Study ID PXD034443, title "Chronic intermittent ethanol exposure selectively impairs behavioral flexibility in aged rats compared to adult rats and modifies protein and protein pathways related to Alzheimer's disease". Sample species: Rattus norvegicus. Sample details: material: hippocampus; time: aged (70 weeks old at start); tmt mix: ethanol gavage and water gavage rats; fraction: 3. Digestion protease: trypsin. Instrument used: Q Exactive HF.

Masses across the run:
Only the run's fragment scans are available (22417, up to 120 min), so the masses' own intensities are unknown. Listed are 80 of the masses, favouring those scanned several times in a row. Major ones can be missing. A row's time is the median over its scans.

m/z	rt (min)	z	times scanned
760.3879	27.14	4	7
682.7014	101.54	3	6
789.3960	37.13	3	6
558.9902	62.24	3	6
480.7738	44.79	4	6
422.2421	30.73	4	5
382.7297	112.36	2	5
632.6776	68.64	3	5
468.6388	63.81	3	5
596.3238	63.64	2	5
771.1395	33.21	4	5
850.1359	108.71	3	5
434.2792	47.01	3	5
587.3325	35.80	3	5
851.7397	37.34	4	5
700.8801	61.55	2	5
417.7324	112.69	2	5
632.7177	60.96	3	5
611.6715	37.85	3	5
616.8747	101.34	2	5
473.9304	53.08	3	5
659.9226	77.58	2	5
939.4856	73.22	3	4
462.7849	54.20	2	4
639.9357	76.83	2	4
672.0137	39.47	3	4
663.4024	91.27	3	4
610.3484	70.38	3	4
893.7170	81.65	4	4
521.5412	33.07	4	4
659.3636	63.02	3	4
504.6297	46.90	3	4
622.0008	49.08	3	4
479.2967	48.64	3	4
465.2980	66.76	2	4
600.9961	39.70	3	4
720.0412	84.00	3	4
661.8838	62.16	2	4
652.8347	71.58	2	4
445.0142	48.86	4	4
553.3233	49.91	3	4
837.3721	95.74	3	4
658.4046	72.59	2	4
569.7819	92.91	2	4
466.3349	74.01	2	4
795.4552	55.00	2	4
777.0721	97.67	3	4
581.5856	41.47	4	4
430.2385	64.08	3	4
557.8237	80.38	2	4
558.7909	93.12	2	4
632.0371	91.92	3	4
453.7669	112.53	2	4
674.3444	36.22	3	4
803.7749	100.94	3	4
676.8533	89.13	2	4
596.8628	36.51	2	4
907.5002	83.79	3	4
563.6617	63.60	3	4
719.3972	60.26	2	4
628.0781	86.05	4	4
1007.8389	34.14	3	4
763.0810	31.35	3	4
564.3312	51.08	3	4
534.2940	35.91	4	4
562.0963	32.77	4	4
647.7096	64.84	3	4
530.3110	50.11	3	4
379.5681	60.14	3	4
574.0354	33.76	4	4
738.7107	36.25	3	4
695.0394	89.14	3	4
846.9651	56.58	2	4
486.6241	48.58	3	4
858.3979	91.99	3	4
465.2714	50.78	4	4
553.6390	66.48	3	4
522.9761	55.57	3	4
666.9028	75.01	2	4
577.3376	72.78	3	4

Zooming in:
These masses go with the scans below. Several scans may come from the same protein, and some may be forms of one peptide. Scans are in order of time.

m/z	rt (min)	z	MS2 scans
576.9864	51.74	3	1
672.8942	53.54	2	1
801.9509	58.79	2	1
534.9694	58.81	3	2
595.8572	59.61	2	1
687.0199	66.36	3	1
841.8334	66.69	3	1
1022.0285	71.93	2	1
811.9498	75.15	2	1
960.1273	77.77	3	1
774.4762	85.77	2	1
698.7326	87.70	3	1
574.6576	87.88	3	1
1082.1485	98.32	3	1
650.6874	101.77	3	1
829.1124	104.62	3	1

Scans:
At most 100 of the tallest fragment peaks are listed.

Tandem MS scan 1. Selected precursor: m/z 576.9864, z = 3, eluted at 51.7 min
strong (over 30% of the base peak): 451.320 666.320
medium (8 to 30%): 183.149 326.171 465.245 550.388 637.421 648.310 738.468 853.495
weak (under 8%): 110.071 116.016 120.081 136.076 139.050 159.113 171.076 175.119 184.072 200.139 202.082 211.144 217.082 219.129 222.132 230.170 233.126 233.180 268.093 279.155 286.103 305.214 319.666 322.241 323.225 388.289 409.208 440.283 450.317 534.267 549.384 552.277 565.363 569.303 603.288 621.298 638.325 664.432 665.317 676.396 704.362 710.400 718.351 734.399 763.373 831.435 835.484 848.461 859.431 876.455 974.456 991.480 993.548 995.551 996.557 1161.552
Call: (tmtpro)-C(cam)SNPLDTSVK(tmtpro)
ID confidence: secure
From: CTP synthase (Ctps1, A0ABK0L143)
Peak labels: internal PL-CO = 183.15 | internal SN-H2O = 184.07 | internal SN = 202.08 | internal PL = 211.14 | internal DT = 217.08 | cleaved tag = 305.21 | internal PLD = 326.17 | y1 = 451.32 | b1 = 465.25 | b2-H2O = 534.27 | y2 = 550.39 | b2 = 552.28 | y3 = 637.42 | a3 = 638.33 | b3-H2O = 648.31 | b3 = 666.32 | y4 = 738.47 | b4 = 763.37 | y5-H2O = 835.48 | a5 = 848.46 | y5 = 853.50 | b5-NH3 = 859.43 | b5 = 876.46 | b6-NH3 = 974.46 | b6 = 991.48 | b8-H2O = 1161.55

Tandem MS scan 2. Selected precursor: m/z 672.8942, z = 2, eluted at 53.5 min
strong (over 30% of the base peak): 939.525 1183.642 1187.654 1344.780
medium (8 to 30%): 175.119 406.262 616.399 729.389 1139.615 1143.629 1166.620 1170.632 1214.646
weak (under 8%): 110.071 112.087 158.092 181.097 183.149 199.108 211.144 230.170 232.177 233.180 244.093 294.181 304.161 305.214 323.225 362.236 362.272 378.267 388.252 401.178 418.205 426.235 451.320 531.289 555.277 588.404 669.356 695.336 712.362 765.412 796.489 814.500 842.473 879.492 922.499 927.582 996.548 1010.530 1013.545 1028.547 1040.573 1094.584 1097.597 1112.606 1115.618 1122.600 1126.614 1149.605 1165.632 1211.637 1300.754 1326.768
Call: (tmtpro)-TPLPTLNER
ID confidence: secure
From: Serine/threonine-protein kinase MARK2 (Mark2, O08679)
Peak labels: imm. R-NH3 = 112.09 | y1-NH3 = 158.09 | y1 = 175.12 | y2 = 304.16 | cleaved tag = 305.21 | a1 = 378.27 | y3-NH3 = 401.18 | b1 = 406.26 | y3 = 418.21 | internal PTLN = 426.24 | y4 = 531.29 | internal PTLNE = 555.28 | a3 = 588.40 | b3 = 616.40 | y6-NH3 = 712.36 | y6 = 729.39 | b5-H2O = 796.49 | b5 = 814.50 | y7 = 842.47 | y8-NH3 = 922.50 | b6 = 927.58 | y8 = 939.53 | parent = 1344.78

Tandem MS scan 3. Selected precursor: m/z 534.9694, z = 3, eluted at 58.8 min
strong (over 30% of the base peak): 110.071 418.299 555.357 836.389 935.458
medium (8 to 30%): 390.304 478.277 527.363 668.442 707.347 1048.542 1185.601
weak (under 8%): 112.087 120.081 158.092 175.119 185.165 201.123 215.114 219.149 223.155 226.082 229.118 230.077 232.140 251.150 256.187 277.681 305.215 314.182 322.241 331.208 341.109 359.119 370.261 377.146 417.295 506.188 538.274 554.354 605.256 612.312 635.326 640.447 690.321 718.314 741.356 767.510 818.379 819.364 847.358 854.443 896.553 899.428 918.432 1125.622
Call: (tmtpro)-LHLVENDFVGR
ID confidence: secure
From: Plakophilin-2 (Pkp2, F1M7L9)
Peak labels: imm. H = 110.07 | imm. R-NH3 = 112.09 | imm. F = 120.08 | y1-NH3 = 158.09 | y1 = 175.12 | internal VE-CO = 201.12 | y2-NH3 = 215.11 | internal HL-CO = 223.16 | internal VE = 229.12 | internal ND = 230.08 | y2 = 232.14 | internal HL = 251.15 | cleaved tag = 305.22 | y3-NH3 = 314.18 | y3 = 331.21 | internal END-H2O = 341.11 | internal END = 359.12 | internal NDF = 377.15 | a1 = 390.30 | b1 = 418.30 | y4 = 478.28 | internal ENDF = 506.19 | a2 = 527.36 | b2 = 555.36 | a3 = 640.45 | b3 = 668.44 | y6-NH3 = 690.32 | y6 = 707.35 | b4 = 767.51 | y7-H2O = 818.38 | y7-NH3 = 819.36 | y7 = 836.39 | b5 = 896.55 | y8-NH3 = 918.43 | y8 = 935.46 | y9 = 1048.54 | b7 = 1125.62 | y10 = 1185.60

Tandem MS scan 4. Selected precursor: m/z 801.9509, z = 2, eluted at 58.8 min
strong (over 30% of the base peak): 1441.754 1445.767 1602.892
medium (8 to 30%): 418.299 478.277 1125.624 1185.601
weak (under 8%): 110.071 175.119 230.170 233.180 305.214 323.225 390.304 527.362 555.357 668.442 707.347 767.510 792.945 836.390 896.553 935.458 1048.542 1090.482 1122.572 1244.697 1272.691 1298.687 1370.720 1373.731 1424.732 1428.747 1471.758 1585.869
The same neutral mass as scan 3, at another charge and at about the same time. Shared peaks include that scan's b7, y1, y4, y6, y7, y8, y9 and y10.
Call: (tmtpro)-LHLVENDFVGR
ID confidence: secure
From: Plakophilin-2 (Pkp2, F1M7L9)
Peak labels: imm. H = 110.07 | y1 = 175.12 | cleaved tag = 305.21 | a1 = 390.30 | b1 = 418.30 | y4 = 478.28 | a2 = 527.36 | b2 = 555.36 | b3 = 668.44 | y6 = 707.35 | b4 = 767.51 | parent-H2O^2 = 792.95 | y7 = 836.39 | b5 = 896.55 | y8 = 935.46 | y9 = 1048.54 | b7 = 1125.62 | y10 = 1185.60 | a8 = 1244.70 | b8 = 1272.69 | parent = 1602.89

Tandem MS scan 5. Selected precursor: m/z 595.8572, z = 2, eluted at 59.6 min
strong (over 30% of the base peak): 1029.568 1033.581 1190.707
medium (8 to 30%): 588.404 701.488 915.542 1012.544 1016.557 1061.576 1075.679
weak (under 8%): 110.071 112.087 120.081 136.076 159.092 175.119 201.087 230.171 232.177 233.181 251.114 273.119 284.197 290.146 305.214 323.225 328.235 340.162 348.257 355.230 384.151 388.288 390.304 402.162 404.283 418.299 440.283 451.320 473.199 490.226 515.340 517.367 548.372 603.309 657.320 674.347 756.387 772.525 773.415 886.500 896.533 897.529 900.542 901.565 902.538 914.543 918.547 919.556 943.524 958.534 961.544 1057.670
Call: (tmtpro)-LVALAERD
ID confidence: secure
From: Proteasome subunit alpha type-6 (Psma6, P60901)
Peak labels: imm. R-NH3 = 112.09 | y2-NH3 = 273.12 | y2 = 290.15 | cleaved tag = 305.21 | a1 = 390.30 | y3-NH3 = 402.16 | b1 = 418.30 | y4-NH3 = 473.20 | y4 = 490.23 | b2 = 517.37 | b3 = 588.40 | y5 = 603.31 | y6-NH3 = 657.32 | y6 = 674.35 | b4 = 701.49 | y7-NH3 = 756.39 | b5 = 772.53 | y7 = 773.42 | b6 = 901.57 | b7 = 1057.67 | parent = 1190.71

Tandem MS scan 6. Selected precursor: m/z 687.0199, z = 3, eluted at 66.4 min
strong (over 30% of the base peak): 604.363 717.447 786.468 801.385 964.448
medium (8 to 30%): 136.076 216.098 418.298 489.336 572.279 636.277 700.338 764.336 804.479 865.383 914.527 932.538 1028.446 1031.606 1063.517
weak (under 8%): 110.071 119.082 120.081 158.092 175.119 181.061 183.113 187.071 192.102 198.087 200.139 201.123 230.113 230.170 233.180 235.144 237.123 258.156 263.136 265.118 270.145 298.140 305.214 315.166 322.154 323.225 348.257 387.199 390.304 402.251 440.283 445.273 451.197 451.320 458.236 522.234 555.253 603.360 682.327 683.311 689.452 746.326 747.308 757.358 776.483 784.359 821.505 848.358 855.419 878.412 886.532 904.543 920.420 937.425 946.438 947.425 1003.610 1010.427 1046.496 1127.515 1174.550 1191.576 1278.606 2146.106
Call: (tmtpro)-IADISQVYTQNAEM(ox)R
ID confidence: secure
From: Proteasome subunit alpha type-6 (Psma6, P60901)
Peak labels: imm. Y = 136.08 | y1-NH3 = 158.09 | y1 = 175.12 | internal IS-H2O = 183.11 | internal AD = 187.07 | internal SQ-H2O = 198.09 | internal IS = 201.12 | internal SQ = 216.10 | internal TQ = 230.11 | internal YT-CO = 237.12 | y2-CH4SO = 258.16 | internal YT = 265.12 | cleaved tag = 305.21 | internal SQV = 315.17 | y2 = 322.15 | y3-CH4SO = 387.20 | a1 = 390.30 | b1 = 418.30 | y3 = 451.20 | y4-CH4SO = 458.24 | b2 = 489.34 | y4 = 522.23 | y9-H2O^2 = 555.25 | y5-CH4SO = 572.28 | b3 = 604.36 | y5 = 636.28 | a4 = 689.45 | y6-CH4SO = 700.34 | b4 = 717.45 | y6-H2O = 746.33 | y6-NH3 = 747.31 | y6 = 764.34 | a5 = 776.48 | b5-H2O = 786.47 | y7-CH4SO = 801.39 | b5 = 804.48 | y7-NH3 = 848.36 | y7 = 865.38 | a6 = 904.54 | b6-H2O = 914.53 | b6 = 932.54 | y8-CH4SO = 964.45 | a7 = 1003.61 | y8-H2O = 1010.43 | y8 = 1028.45 | b7 = 1031.61 | y9-CH4SO = 1063.52 | y9 = 1127.52 | y10-CH4SO = 1191.58 | y11-CH4SO = 1278.61

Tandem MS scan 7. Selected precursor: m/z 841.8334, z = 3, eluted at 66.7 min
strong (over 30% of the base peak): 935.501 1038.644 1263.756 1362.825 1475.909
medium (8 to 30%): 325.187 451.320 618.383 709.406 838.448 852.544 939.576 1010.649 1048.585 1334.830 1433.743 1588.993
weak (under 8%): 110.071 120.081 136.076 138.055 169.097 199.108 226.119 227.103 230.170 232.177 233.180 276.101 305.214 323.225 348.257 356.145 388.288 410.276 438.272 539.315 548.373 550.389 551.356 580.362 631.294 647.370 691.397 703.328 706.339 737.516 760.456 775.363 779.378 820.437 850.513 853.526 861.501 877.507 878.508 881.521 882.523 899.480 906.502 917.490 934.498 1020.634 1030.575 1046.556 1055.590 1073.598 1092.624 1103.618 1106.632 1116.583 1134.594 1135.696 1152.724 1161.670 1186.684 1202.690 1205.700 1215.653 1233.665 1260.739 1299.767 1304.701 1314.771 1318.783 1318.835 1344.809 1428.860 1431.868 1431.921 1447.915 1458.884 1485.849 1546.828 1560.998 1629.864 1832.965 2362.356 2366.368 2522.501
Call: (tmtpro)-K(tmtpro)DSVPQVLLPEEEK(tmtpro)
ID confidence: secure
From: Rho guanine nucleotide exchange factor 6 (Arhgef6, Q5XXR3)
Peak labels: internal PE-CO = 199.11 | internal PQ = 226.12 | internal PE = 227.10 | cleaved tag = 305.21 | internal VPQ = 325.19 | internal PEE = 356.15 | internal PQVL = 438.27 | y1 = 451.32 | internal PQVLL = 551.36 | y2 = 580.36 | y3-H2O = 691.40 | y3 = 709.41 | b1 = 737.52 | y4-H2O = 820.44 | y4 = 838.45 | b2 = 852.54 | y5-H2O = 917.49 | y5 = 935.50 | b3 = 939.58 | a4 = 1010.65 | b4-H2O = 1020.63 | y6-H2O = 1030.58 | b4 = 1038.64 | y6 = 1048.59 | b5 = 1135.70 | y7 = 1161.67 | y8 = 1260.74 | b6 = 1263.76 | a7 = 1334.83 | b7-H2O = 1344.81 | b7 = 1362.83 | a8 = 1447.92 | b8-NH3 = 1458.88 | b8 = 1475.91 | y10 = 1485.85 | a9 = 1561.00 | b9 = 1588.99

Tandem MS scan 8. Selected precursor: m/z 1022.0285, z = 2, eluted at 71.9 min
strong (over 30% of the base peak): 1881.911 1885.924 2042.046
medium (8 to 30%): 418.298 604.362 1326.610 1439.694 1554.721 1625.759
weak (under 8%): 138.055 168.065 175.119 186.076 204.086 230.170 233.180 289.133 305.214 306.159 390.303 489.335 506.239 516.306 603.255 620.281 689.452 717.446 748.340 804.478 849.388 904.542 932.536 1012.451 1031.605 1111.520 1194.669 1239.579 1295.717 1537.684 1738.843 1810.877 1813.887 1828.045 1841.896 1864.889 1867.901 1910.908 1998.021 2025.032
Compared with scan 6, this peptide measures about 16.00 Da lighter. The peaks in common include scan 6's b1, b2, b3, b4, b5, b6, b7 and y1. Moved by the same mass: that scan's y2 to 306.16, y4 to 506.24, y5 to 620.28, y6 to 748.34, y7 to 849.39.
Call: (tmtpro)-IADISQVYTQNAEMR
ID confidence: secure
From: Proteasome subunit alpha type-6 (Psma6, P60901)
Peak labels: y1 = 175.12 | y2-NH3 = 289.13 | cleaved tag = 305.21 | y2 = 306.16 | a1 = 390.30 | b1 = 418.30 | b2 = 489.34 | y4 = 506.24 | y5-NH3 = 603.26 | b3 = 604.36 | y5 = 620.28 | a4 = 689.45 | b4 = 717.45 | y6 = 748.34 | b5 = 804.48 | y7 = 849.39 | a6 = 904.54 | b6 = 932.54 | y8 = 1012.45 | b7 = 1031.61 | y9 = 1111.52 | b8 = 1194.67 | y10 = 1239.58 | b9 = 1295.72 | y11 = 1326.61 | y12 = 1439.69 | y13-NH3 = 1537.68 | y13 = 1554.72 | y14 = 1625.76

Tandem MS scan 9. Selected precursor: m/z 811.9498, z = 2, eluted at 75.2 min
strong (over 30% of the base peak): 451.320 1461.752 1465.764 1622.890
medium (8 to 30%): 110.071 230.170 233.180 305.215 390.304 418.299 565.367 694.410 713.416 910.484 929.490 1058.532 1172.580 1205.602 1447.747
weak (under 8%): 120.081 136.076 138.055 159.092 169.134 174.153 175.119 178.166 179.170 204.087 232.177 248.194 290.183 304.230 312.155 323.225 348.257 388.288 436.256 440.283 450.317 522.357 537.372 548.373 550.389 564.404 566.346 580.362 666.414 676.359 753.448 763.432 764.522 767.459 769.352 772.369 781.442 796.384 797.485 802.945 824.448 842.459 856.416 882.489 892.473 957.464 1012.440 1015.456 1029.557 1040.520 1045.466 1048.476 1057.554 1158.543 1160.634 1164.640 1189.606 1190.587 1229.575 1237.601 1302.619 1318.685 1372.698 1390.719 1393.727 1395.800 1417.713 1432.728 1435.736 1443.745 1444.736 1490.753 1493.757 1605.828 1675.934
Call: (tmtpro)-LFESEFDK(tmtpro)
ID confidence: secure
From: DmX-like protein 1 (Dmxl1, A0A8I5ZU67)
Peak labels: imm. F = 120.08 | cleaved tag = 305.22 | a1 = 390.30 | b1 = 418.30 | y1 = 451.32 | a2 = 537.37 | b2 = 565.37 | y2 = 566.35 | a3 = 666.41 | b3 = 694.41 | y3 = 713.42 | a4 = 753.45 | b4-H2O = 763.43 | b4 = 781.44 | parent-H2O^2 = 802.95 | y4-H2O = 824.45 | y4 = 842.46 | a5 = 882.49 | b5-H2O = 892.47 | b5 = 910.48 | y5 = 929.49 | a6 = 1029.56 | y6-H2O = 1040.52 | b6 = 1057.55 | y6 = 1058.53 | b7 = 1172.58 | y7 = 1205.60 | parent = 1622.89

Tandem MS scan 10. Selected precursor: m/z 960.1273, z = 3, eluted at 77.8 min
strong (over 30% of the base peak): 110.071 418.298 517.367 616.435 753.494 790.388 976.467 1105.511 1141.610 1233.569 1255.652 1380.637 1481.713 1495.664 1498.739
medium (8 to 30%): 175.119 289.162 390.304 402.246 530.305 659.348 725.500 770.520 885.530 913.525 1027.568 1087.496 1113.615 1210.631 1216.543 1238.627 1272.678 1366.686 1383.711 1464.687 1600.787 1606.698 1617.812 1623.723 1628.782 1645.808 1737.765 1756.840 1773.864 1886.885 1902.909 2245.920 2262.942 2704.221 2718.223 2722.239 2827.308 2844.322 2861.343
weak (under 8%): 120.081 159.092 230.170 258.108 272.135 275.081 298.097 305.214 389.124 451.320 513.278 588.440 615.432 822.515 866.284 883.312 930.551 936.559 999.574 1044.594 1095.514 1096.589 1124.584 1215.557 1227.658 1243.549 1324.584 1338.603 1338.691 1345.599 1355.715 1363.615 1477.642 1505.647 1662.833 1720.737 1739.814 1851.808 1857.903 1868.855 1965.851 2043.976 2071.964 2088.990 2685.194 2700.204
Call: (tmtpro)-IVVHC(cam)NNNQDFQEWMEQLNR
ID confidence: secure
From: Rho guanine nucleotide exchange factor 6 (Arhgef6, Q5XXR3)
Peak labels: imm. H = 110.07 | imm. F = 120.08 | imm. W = 159.09 | y1 = 175.12 | internal QE = 258.11 | y2-NH3 = 272.14 | internal C(cam)N = 275.08 | y2 = 289.16 | internal HC(cam) = 298.10 | cleaved tag = 305.21 | internal C(cam)NN = 389.12 | a1 = 390.30 | y3 = 402.25 | b1 = 418.30 | y4-NH3 = 513.28 | b2 = 517.37 | y4 = 530.31 | a3 = 588.44 | b3 = 616.44 | y5 = 659.35 | a4 = 725.50 | b4 = 753.49 | y6 = 790.39 | a5 = 885.53 | b5 = 913.53 | y7 = 976.47 | a6 = 999.57 | b6 = 1027.57 | y8-H2O = 1087.50 | y8 = 1105.51 | a7 = 1113.62 | b7-NH3 = 1124.58 | b7 = 1141.61 | y9-H2O = 1215.56 | y9-NH3 = 1216.54 | a8 = 1227.66 | y9 = 1233.57 | b8-NH3 = 1238.63 | b8 = 1255.65 | a9 = 1355.72 | y10-NH3 = 1363.62 | b9-NH3 = 1366.69 | y10 = 1380.64 | b9 = 1383.71 | y11-H2O = 1477.64 | b10-NH3 = 1481.71 | y11 = 1495.66 | b10 = 1498.74 | y12-NH3 = 1606.70 | a11 = 1617.81 | y12 = 1623.72 | b11-NH3 = 1628.78 | b11 = 1645.81 | y13-NH3 = 1720.74 | y13 = 1737.77 | b12-NH3 = 1756.84 | b12 = 1773.86 | y14 = 1851.81 | b13 = 1902.91 | y15 = 1965.85 | b14-NH3 = 2071.96 | b14 = 2088.99 | y17-NH3 = 2245.92 | y17 = 2262.94

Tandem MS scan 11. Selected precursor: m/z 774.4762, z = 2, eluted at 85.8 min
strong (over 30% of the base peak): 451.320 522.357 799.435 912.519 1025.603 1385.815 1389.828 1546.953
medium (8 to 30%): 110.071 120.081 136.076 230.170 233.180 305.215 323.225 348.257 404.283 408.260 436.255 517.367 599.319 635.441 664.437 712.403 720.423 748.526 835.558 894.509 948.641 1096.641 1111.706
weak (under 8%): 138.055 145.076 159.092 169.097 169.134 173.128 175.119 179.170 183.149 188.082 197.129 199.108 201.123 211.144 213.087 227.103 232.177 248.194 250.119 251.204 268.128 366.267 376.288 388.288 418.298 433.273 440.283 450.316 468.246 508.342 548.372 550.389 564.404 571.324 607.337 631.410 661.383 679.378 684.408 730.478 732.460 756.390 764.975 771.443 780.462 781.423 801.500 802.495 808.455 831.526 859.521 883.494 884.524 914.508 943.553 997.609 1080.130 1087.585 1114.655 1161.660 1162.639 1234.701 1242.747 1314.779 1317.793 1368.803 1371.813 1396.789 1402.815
Call: (tmtpro)-MYLSLIAK(tmtpro) via the M+1 peak
ID confidence: probable
From: Plakophilin-2 (Pkp2, F1M7L9)
Peak labels: imm. Y = 136.08 | internal LS-CO = 173.13 | internal LS = 201.12 | cleaved tag = 305.22 | a1 = 408.26 | b1 = 436.26 | y1 = 451.32 | y2 = 522.36 | a2 = 571.32 | b2 = 599.32 | y3 = 635.44 | a3 = 684.41 | b3 = 712.40 | y4 = 748.53 | parent-H2O^2 = 764.98 | a4 = 771.44 | b4-H2O = 781.42 | b4 = 799.44 | y5 = 835.56 | a5 = 884.52 | b5-H2O = 894.51 | b5 = 912.52 | y6 = 948.64 | a6 = 997.61 | b6 = 1025.60 | b7 = 1096.64 | y7 = 1111.71 | parent = 1546.95

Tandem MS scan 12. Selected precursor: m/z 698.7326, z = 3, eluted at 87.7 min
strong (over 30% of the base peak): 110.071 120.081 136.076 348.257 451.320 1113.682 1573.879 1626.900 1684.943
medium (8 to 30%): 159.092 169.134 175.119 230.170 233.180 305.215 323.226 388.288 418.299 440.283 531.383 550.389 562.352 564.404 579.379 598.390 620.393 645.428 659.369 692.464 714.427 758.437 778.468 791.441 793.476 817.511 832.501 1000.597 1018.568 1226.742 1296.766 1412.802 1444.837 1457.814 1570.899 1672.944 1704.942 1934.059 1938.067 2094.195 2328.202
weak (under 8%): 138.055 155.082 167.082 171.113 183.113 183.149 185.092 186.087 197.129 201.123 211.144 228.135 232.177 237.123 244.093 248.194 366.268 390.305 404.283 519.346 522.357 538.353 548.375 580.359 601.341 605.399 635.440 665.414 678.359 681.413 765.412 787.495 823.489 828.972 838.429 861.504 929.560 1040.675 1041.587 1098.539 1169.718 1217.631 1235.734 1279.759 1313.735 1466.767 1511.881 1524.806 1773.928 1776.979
Call: (tmtpro)-VGGC(cam)LLNLMPHFK(tmtpro)
ID confidence: secure
From: Rho guanine nucleotide exchange factor 6 (Arhgef6, Q5XXR3)
Peak labels: imm. H = 110.07 | imm. F = 120.08 | cleaved tag = 305.22 | b1 = 404.28 | y1 = 451.32 | y2 = 598.39 | b4 = 678.36 | b5 = 791.44 | y4 = 832.50 | b7 = 1018.57 | parent = 2094.20

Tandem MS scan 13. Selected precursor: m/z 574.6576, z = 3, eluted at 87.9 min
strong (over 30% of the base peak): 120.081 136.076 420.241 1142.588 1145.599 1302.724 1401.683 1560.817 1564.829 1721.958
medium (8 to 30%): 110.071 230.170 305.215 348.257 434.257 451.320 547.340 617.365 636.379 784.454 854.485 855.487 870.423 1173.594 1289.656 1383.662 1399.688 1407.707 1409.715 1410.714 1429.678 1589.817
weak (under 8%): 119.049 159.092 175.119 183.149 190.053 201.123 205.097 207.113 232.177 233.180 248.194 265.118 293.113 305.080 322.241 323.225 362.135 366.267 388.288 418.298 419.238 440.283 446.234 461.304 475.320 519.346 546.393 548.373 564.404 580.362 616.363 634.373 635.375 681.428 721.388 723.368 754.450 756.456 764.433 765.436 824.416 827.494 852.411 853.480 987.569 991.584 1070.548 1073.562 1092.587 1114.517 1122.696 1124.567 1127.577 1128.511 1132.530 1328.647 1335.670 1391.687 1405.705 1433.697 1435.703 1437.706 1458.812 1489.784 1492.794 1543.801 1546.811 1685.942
Call: (tmtpro)-DPLTLFEEK(tmtpro) + a sodium ion in place of a proton (+21.982 Da) (site open)
ID confidence: uncertain
From: Glutamate--cysteine ligase catalytic subunit (Gclc, P19468), if the peptide is right
Peak labels: imm. F = 120.08 | cleaved tag = 305.22 | b1 = 420.24 | y1 = 451.32 | y2 = 580.36 | internal PLTLFE(na) = 723.37 | b6 = 991.58 | y6 = 1092.59 | y8 = 1302.72 | parent = 1721.96

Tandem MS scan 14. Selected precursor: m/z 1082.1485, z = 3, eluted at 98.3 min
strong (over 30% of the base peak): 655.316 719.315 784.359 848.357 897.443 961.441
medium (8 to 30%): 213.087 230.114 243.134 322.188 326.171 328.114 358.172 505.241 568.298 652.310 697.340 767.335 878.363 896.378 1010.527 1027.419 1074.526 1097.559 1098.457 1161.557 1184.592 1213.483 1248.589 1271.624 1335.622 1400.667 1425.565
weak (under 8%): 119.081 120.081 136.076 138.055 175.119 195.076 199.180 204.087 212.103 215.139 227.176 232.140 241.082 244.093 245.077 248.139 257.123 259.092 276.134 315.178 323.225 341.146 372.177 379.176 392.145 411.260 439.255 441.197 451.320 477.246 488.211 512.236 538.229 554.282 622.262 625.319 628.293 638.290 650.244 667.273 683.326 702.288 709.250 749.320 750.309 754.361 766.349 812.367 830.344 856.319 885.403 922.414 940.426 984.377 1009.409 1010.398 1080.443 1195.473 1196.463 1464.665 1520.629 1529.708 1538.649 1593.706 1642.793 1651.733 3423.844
Call: no reliable match

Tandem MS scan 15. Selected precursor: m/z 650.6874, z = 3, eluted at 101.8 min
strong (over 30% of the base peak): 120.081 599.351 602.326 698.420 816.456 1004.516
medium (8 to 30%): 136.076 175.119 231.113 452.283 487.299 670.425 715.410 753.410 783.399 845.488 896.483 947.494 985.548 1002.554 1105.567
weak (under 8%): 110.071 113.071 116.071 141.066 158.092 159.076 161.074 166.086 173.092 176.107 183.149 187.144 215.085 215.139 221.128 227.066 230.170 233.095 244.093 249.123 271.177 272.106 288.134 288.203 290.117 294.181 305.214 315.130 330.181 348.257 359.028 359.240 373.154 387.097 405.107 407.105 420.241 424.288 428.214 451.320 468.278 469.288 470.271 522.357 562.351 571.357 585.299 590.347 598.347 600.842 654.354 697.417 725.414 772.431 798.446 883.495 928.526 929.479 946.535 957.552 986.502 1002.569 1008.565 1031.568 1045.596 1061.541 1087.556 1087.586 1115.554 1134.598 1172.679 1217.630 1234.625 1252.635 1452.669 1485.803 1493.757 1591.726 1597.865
Call: (tmtpro)-FFVFTGMTLDQALR
ID confidence: secure
From: PH and SEC7 domain-containing protein 1 (Psd, Q9ESQ7)
Peak labels: imm. F = 120.08 | internal TG-H2O = 141.07 | y1-NH3 = 158.09 | internal TG = 159.08 | y1 = 175.12 | internal TL-CO = 187.14 | internal MT-H2O = 215.09 | internal TL = 215.14 | internal FT-CO = 221.13 | internal FT-H2O = 231.11 | internal MT = 233.10 | internal DQ = 244.09 | internal FT = 249.12 | y2-NH3 = 271.18 | internal TGM-H2O = 272.11 | y2 = 288.20 | internal TGM = 290.12 | cleaved tag = 305.21 | internal DQA = 315.13 | y3 = 359.24 | a1 = 424.29 | internal LDQA = 428.21 | b1 = 452.28 | y4-H2O = 469.29 | y4-NH3 = 470.27 | y4 = 487.30 | a2 = 571.36 | y5-NH3 = 585.30 | b2 = 599.35 | y5 = 602.33 | a3 = 670.43 | b3 = 698.42 | y6 = 715.41 | y7-H2O = 798.45 | y7 = 816.46 | b4 = 845.49 | b5-H2O = 928.53 | y8-H2O = 929.48 | b5 = 946.54 | y8 = 947.49 | b6-H2O = 985.55 | y9-H2O = 986.50 | y9 = 1004.52 | y10-H2O = 1087.56 | y10 = 1105.57 | b7 = 1134.60 | b8-H2O = 1217.63 | y11-H2O = 1234.63 | y11 = 1252.64

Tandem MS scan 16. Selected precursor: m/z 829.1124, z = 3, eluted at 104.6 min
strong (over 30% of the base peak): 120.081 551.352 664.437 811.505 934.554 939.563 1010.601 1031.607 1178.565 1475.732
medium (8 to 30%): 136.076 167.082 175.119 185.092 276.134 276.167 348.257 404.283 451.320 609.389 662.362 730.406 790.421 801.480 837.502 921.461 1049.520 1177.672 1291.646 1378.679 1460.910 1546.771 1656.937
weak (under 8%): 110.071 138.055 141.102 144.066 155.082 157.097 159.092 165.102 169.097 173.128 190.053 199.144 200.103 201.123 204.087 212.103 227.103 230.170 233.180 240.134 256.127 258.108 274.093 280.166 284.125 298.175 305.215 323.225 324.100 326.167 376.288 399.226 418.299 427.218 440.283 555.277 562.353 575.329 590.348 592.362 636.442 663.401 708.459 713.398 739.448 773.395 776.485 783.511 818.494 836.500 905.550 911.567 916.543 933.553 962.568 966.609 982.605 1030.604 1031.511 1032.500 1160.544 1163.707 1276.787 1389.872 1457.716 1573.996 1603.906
Call: (tmtpro)-VFLFQAPSLEQMQSWITR
ID confidence: secure
From: PH and SEC7 domain-containing protein 1 (Psd, Q9ESQ7)
Peak labels: imm. F = 120.08 | internal AP-CO = 141.10 | internal PS-CO = 157.10 | imm. W = 159.09 | internal PS-H2O = 167.08 | internal AP = 169.10 | internal SL-CO = 173.13 | y1 = 175.12 | internal PS = 185.09 | internal QA = 200.10 | internal SL = 201.12 | internal APS = 256.13 | internal EQ = 258.11 | internal FQ = 276.13 | y2 = 276.17 | internal PSL-H2O = 280.17 | internal PSL = 298.18 | cleaved tag = 305.22 | a1 = 376.29 | b1 = 404.28 | internal PSLE = 427.22 | b2 = 551.35 | internal PSLEQ = 555.28 | y4 = 575.33 | a3 = 636.44 | y5 = 662.36 | b3 = 664.44 | y6-NH3 = 773.40 | a4 = 783.51 | y6 = 790.42 | b4 = 811.51 | a5 = 911.57 | y7 = 921.46 | b5 = 939.56 | a6 = 982.61 | b6 = 1010.60 | y8-H2O = 1031.51 | y8-NH3 = 1032.50 | y8 = 1049.52 | y9-H2O = 1160.54 | y9 = 1178.57 | y10 = 1291.65 | y11 = 1378.68 | y12-H2O = 1457.72 | y12 = 1475.73 | y13 = 1546.77

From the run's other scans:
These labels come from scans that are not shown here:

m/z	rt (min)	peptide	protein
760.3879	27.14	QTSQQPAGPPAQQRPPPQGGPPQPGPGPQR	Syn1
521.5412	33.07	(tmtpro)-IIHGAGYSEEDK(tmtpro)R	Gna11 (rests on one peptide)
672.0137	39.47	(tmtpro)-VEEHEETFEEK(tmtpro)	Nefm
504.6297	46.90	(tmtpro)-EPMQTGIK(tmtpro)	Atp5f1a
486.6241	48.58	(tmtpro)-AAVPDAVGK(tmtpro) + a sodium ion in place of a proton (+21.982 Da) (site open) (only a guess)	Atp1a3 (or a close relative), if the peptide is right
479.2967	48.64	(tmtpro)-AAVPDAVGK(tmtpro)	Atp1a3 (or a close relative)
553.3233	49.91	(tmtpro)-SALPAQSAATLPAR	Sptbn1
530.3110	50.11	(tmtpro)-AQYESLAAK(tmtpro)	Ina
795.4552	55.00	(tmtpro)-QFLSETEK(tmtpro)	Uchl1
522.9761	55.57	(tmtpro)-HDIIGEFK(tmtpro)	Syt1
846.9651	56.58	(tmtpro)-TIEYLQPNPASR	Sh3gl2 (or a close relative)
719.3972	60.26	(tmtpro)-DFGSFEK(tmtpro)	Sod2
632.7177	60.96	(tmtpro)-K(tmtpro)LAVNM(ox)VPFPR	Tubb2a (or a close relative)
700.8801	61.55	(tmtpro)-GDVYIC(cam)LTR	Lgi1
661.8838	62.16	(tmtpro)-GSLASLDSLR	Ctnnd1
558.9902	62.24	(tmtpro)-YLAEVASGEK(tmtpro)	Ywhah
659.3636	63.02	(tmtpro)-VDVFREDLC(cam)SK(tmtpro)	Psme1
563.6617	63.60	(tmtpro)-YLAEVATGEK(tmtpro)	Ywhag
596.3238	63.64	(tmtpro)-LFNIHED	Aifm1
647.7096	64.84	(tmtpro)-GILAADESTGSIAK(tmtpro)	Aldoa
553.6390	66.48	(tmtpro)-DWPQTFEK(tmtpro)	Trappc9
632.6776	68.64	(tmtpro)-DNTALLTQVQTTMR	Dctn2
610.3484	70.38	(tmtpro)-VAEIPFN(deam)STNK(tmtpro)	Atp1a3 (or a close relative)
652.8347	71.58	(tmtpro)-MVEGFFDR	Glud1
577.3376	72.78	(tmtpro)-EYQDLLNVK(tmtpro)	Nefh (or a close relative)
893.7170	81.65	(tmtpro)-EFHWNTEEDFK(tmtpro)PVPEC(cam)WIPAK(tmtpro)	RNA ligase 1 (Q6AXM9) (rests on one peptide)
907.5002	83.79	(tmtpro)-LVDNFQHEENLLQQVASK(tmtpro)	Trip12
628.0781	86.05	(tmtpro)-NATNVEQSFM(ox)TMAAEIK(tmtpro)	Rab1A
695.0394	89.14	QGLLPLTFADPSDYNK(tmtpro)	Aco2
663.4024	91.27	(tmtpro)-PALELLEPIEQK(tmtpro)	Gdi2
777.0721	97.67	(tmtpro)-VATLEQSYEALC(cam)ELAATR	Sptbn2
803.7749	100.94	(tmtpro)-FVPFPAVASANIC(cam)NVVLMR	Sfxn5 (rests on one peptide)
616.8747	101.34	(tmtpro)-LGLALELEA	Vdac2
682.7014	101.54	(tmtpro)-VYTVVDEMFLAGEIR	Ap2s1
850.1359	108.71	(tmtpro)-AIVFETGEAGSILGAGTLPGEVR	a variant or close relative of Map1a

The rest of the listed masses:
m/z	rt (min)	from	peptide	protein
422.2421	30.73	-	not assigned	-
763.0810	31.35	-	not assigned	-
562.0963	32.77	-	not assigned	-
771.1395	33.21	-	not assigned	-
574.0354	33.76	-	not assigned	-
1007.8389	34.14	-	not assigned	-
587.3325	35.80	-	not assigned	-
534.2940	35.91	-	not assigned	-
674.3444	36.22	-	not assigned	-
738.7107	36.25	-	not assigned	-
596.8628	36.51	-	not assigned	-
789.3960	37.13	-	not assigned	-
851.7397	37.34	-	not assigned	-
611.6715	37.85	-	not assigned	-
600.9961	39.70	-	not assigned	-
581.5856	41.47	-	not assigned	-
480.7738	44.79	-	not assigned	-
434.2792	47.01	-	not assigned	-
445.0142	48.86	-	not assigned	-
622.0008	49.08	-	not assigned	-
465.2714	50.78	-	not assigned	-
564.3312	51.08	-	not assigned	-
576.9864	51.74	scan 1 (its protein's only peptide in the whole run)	(tmtpro)-C(cam)SNPLDTSVK(tmtpro)	Ctps1 (rests on one peptide)
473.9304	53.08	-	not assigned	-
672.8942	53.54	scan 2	(tmtpro)-TPLPTLNER	Mark2
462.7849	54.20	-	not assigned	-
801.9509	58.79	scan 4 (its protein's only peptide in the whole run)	(tmtpro)-LHLVENDFVGR	Pkp2 (rests on one peptide)
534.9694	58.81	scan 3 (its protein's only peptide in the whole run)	(tmtpro)-LHLVENDFVGR	Pkp2 (rests on one peptide)
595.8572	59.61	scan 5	(tmtpro)-LVALAERD	Psma6
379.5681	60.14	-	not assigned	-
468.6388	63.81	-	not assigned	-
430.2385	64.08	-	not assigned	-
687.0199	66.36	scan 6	(tmtpro)-IADISQVYTQNAEM(ox)R	Psma6
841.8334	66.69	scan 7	(tmtpro)-K(tmtpro)DSVPQVLLPEEEK(tmtpro)	Arhgef6
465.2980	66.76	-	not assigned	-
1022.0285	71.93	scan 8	(tmtpro)-IADISQVYTQNAEMR	Psma6
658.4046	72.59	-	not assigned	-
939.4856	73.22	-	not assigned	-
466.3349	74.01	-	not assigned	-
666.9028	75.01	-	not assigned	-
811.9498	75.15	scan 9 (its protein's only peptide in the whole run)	(tmtpro)-LFESEFDK(tmtpro)	Dmxl1 (rests on one peptide)
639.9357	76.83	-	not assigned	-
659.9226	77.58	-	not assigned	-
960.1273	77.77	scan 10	(tmtpro)-IVVHC(cam)NNNQDFQEWMEQLNR	Arhgef6
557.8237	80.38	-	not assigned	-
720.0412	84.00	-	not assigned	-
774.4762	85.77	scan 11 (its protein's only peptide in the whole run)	(tmtpro)-MYLSLIAK(tmtpro) via the M+1 peak	Pkp2 (rests on one peptide)
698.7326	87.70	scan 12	(tmtpro)-VGGC(cam)LLNLMPHFK(tmtpro)	Arhgef6
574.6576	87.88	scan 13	(tmtpro)-DPLTLFEEK(tmtpro) plus a sodium ion in place of a proton (+21.982 Da), site not determined (only a guess)	Gclc, if the peptide is right
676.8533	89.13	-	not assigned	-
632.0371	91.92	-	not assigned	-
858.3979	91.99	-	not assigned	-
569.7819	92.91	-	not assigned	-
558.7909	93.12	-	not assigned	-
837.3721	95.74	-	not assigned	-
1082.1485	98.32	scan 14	not assigned	-
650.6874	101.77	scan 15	(tmtpro)-FFVFTGMTLDQALR	Psd
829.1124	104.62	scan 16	(tmtpro)-VFLFQAPSLEQMQSWITR	Psd
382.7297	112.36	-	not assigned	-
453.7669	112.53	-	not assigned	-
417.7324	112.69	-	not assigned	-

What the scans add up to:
- Scans 3, 4 and 11: 2 peptides of Plakophilin-2 (Pkp2, F1M7L9). These scans cover residues 90-100 and 618-625 of its 814 residues.
- Scans 5, 6 and 8: 2 peptides of Proteasome subunit alpha type-6 (Psma6, P60901). These scans cover residues 118-132 and 239-246 of its 246 residues.
- Scans 7, 10 and 12: 3 peptides of Rho guanine nucleotide exchange factor 6 (Arhgef6, Q5XXR3). These scans cover residues 316-328, 526-545 and 678-691 of its 772 residues.
- Scans 15 and 16: 2 peptides of PH and SEC7 domain-containing protein 1 (Psd, Q9ESQ7). These scans cover residues 222-235 and 471-488 of its 649 residues.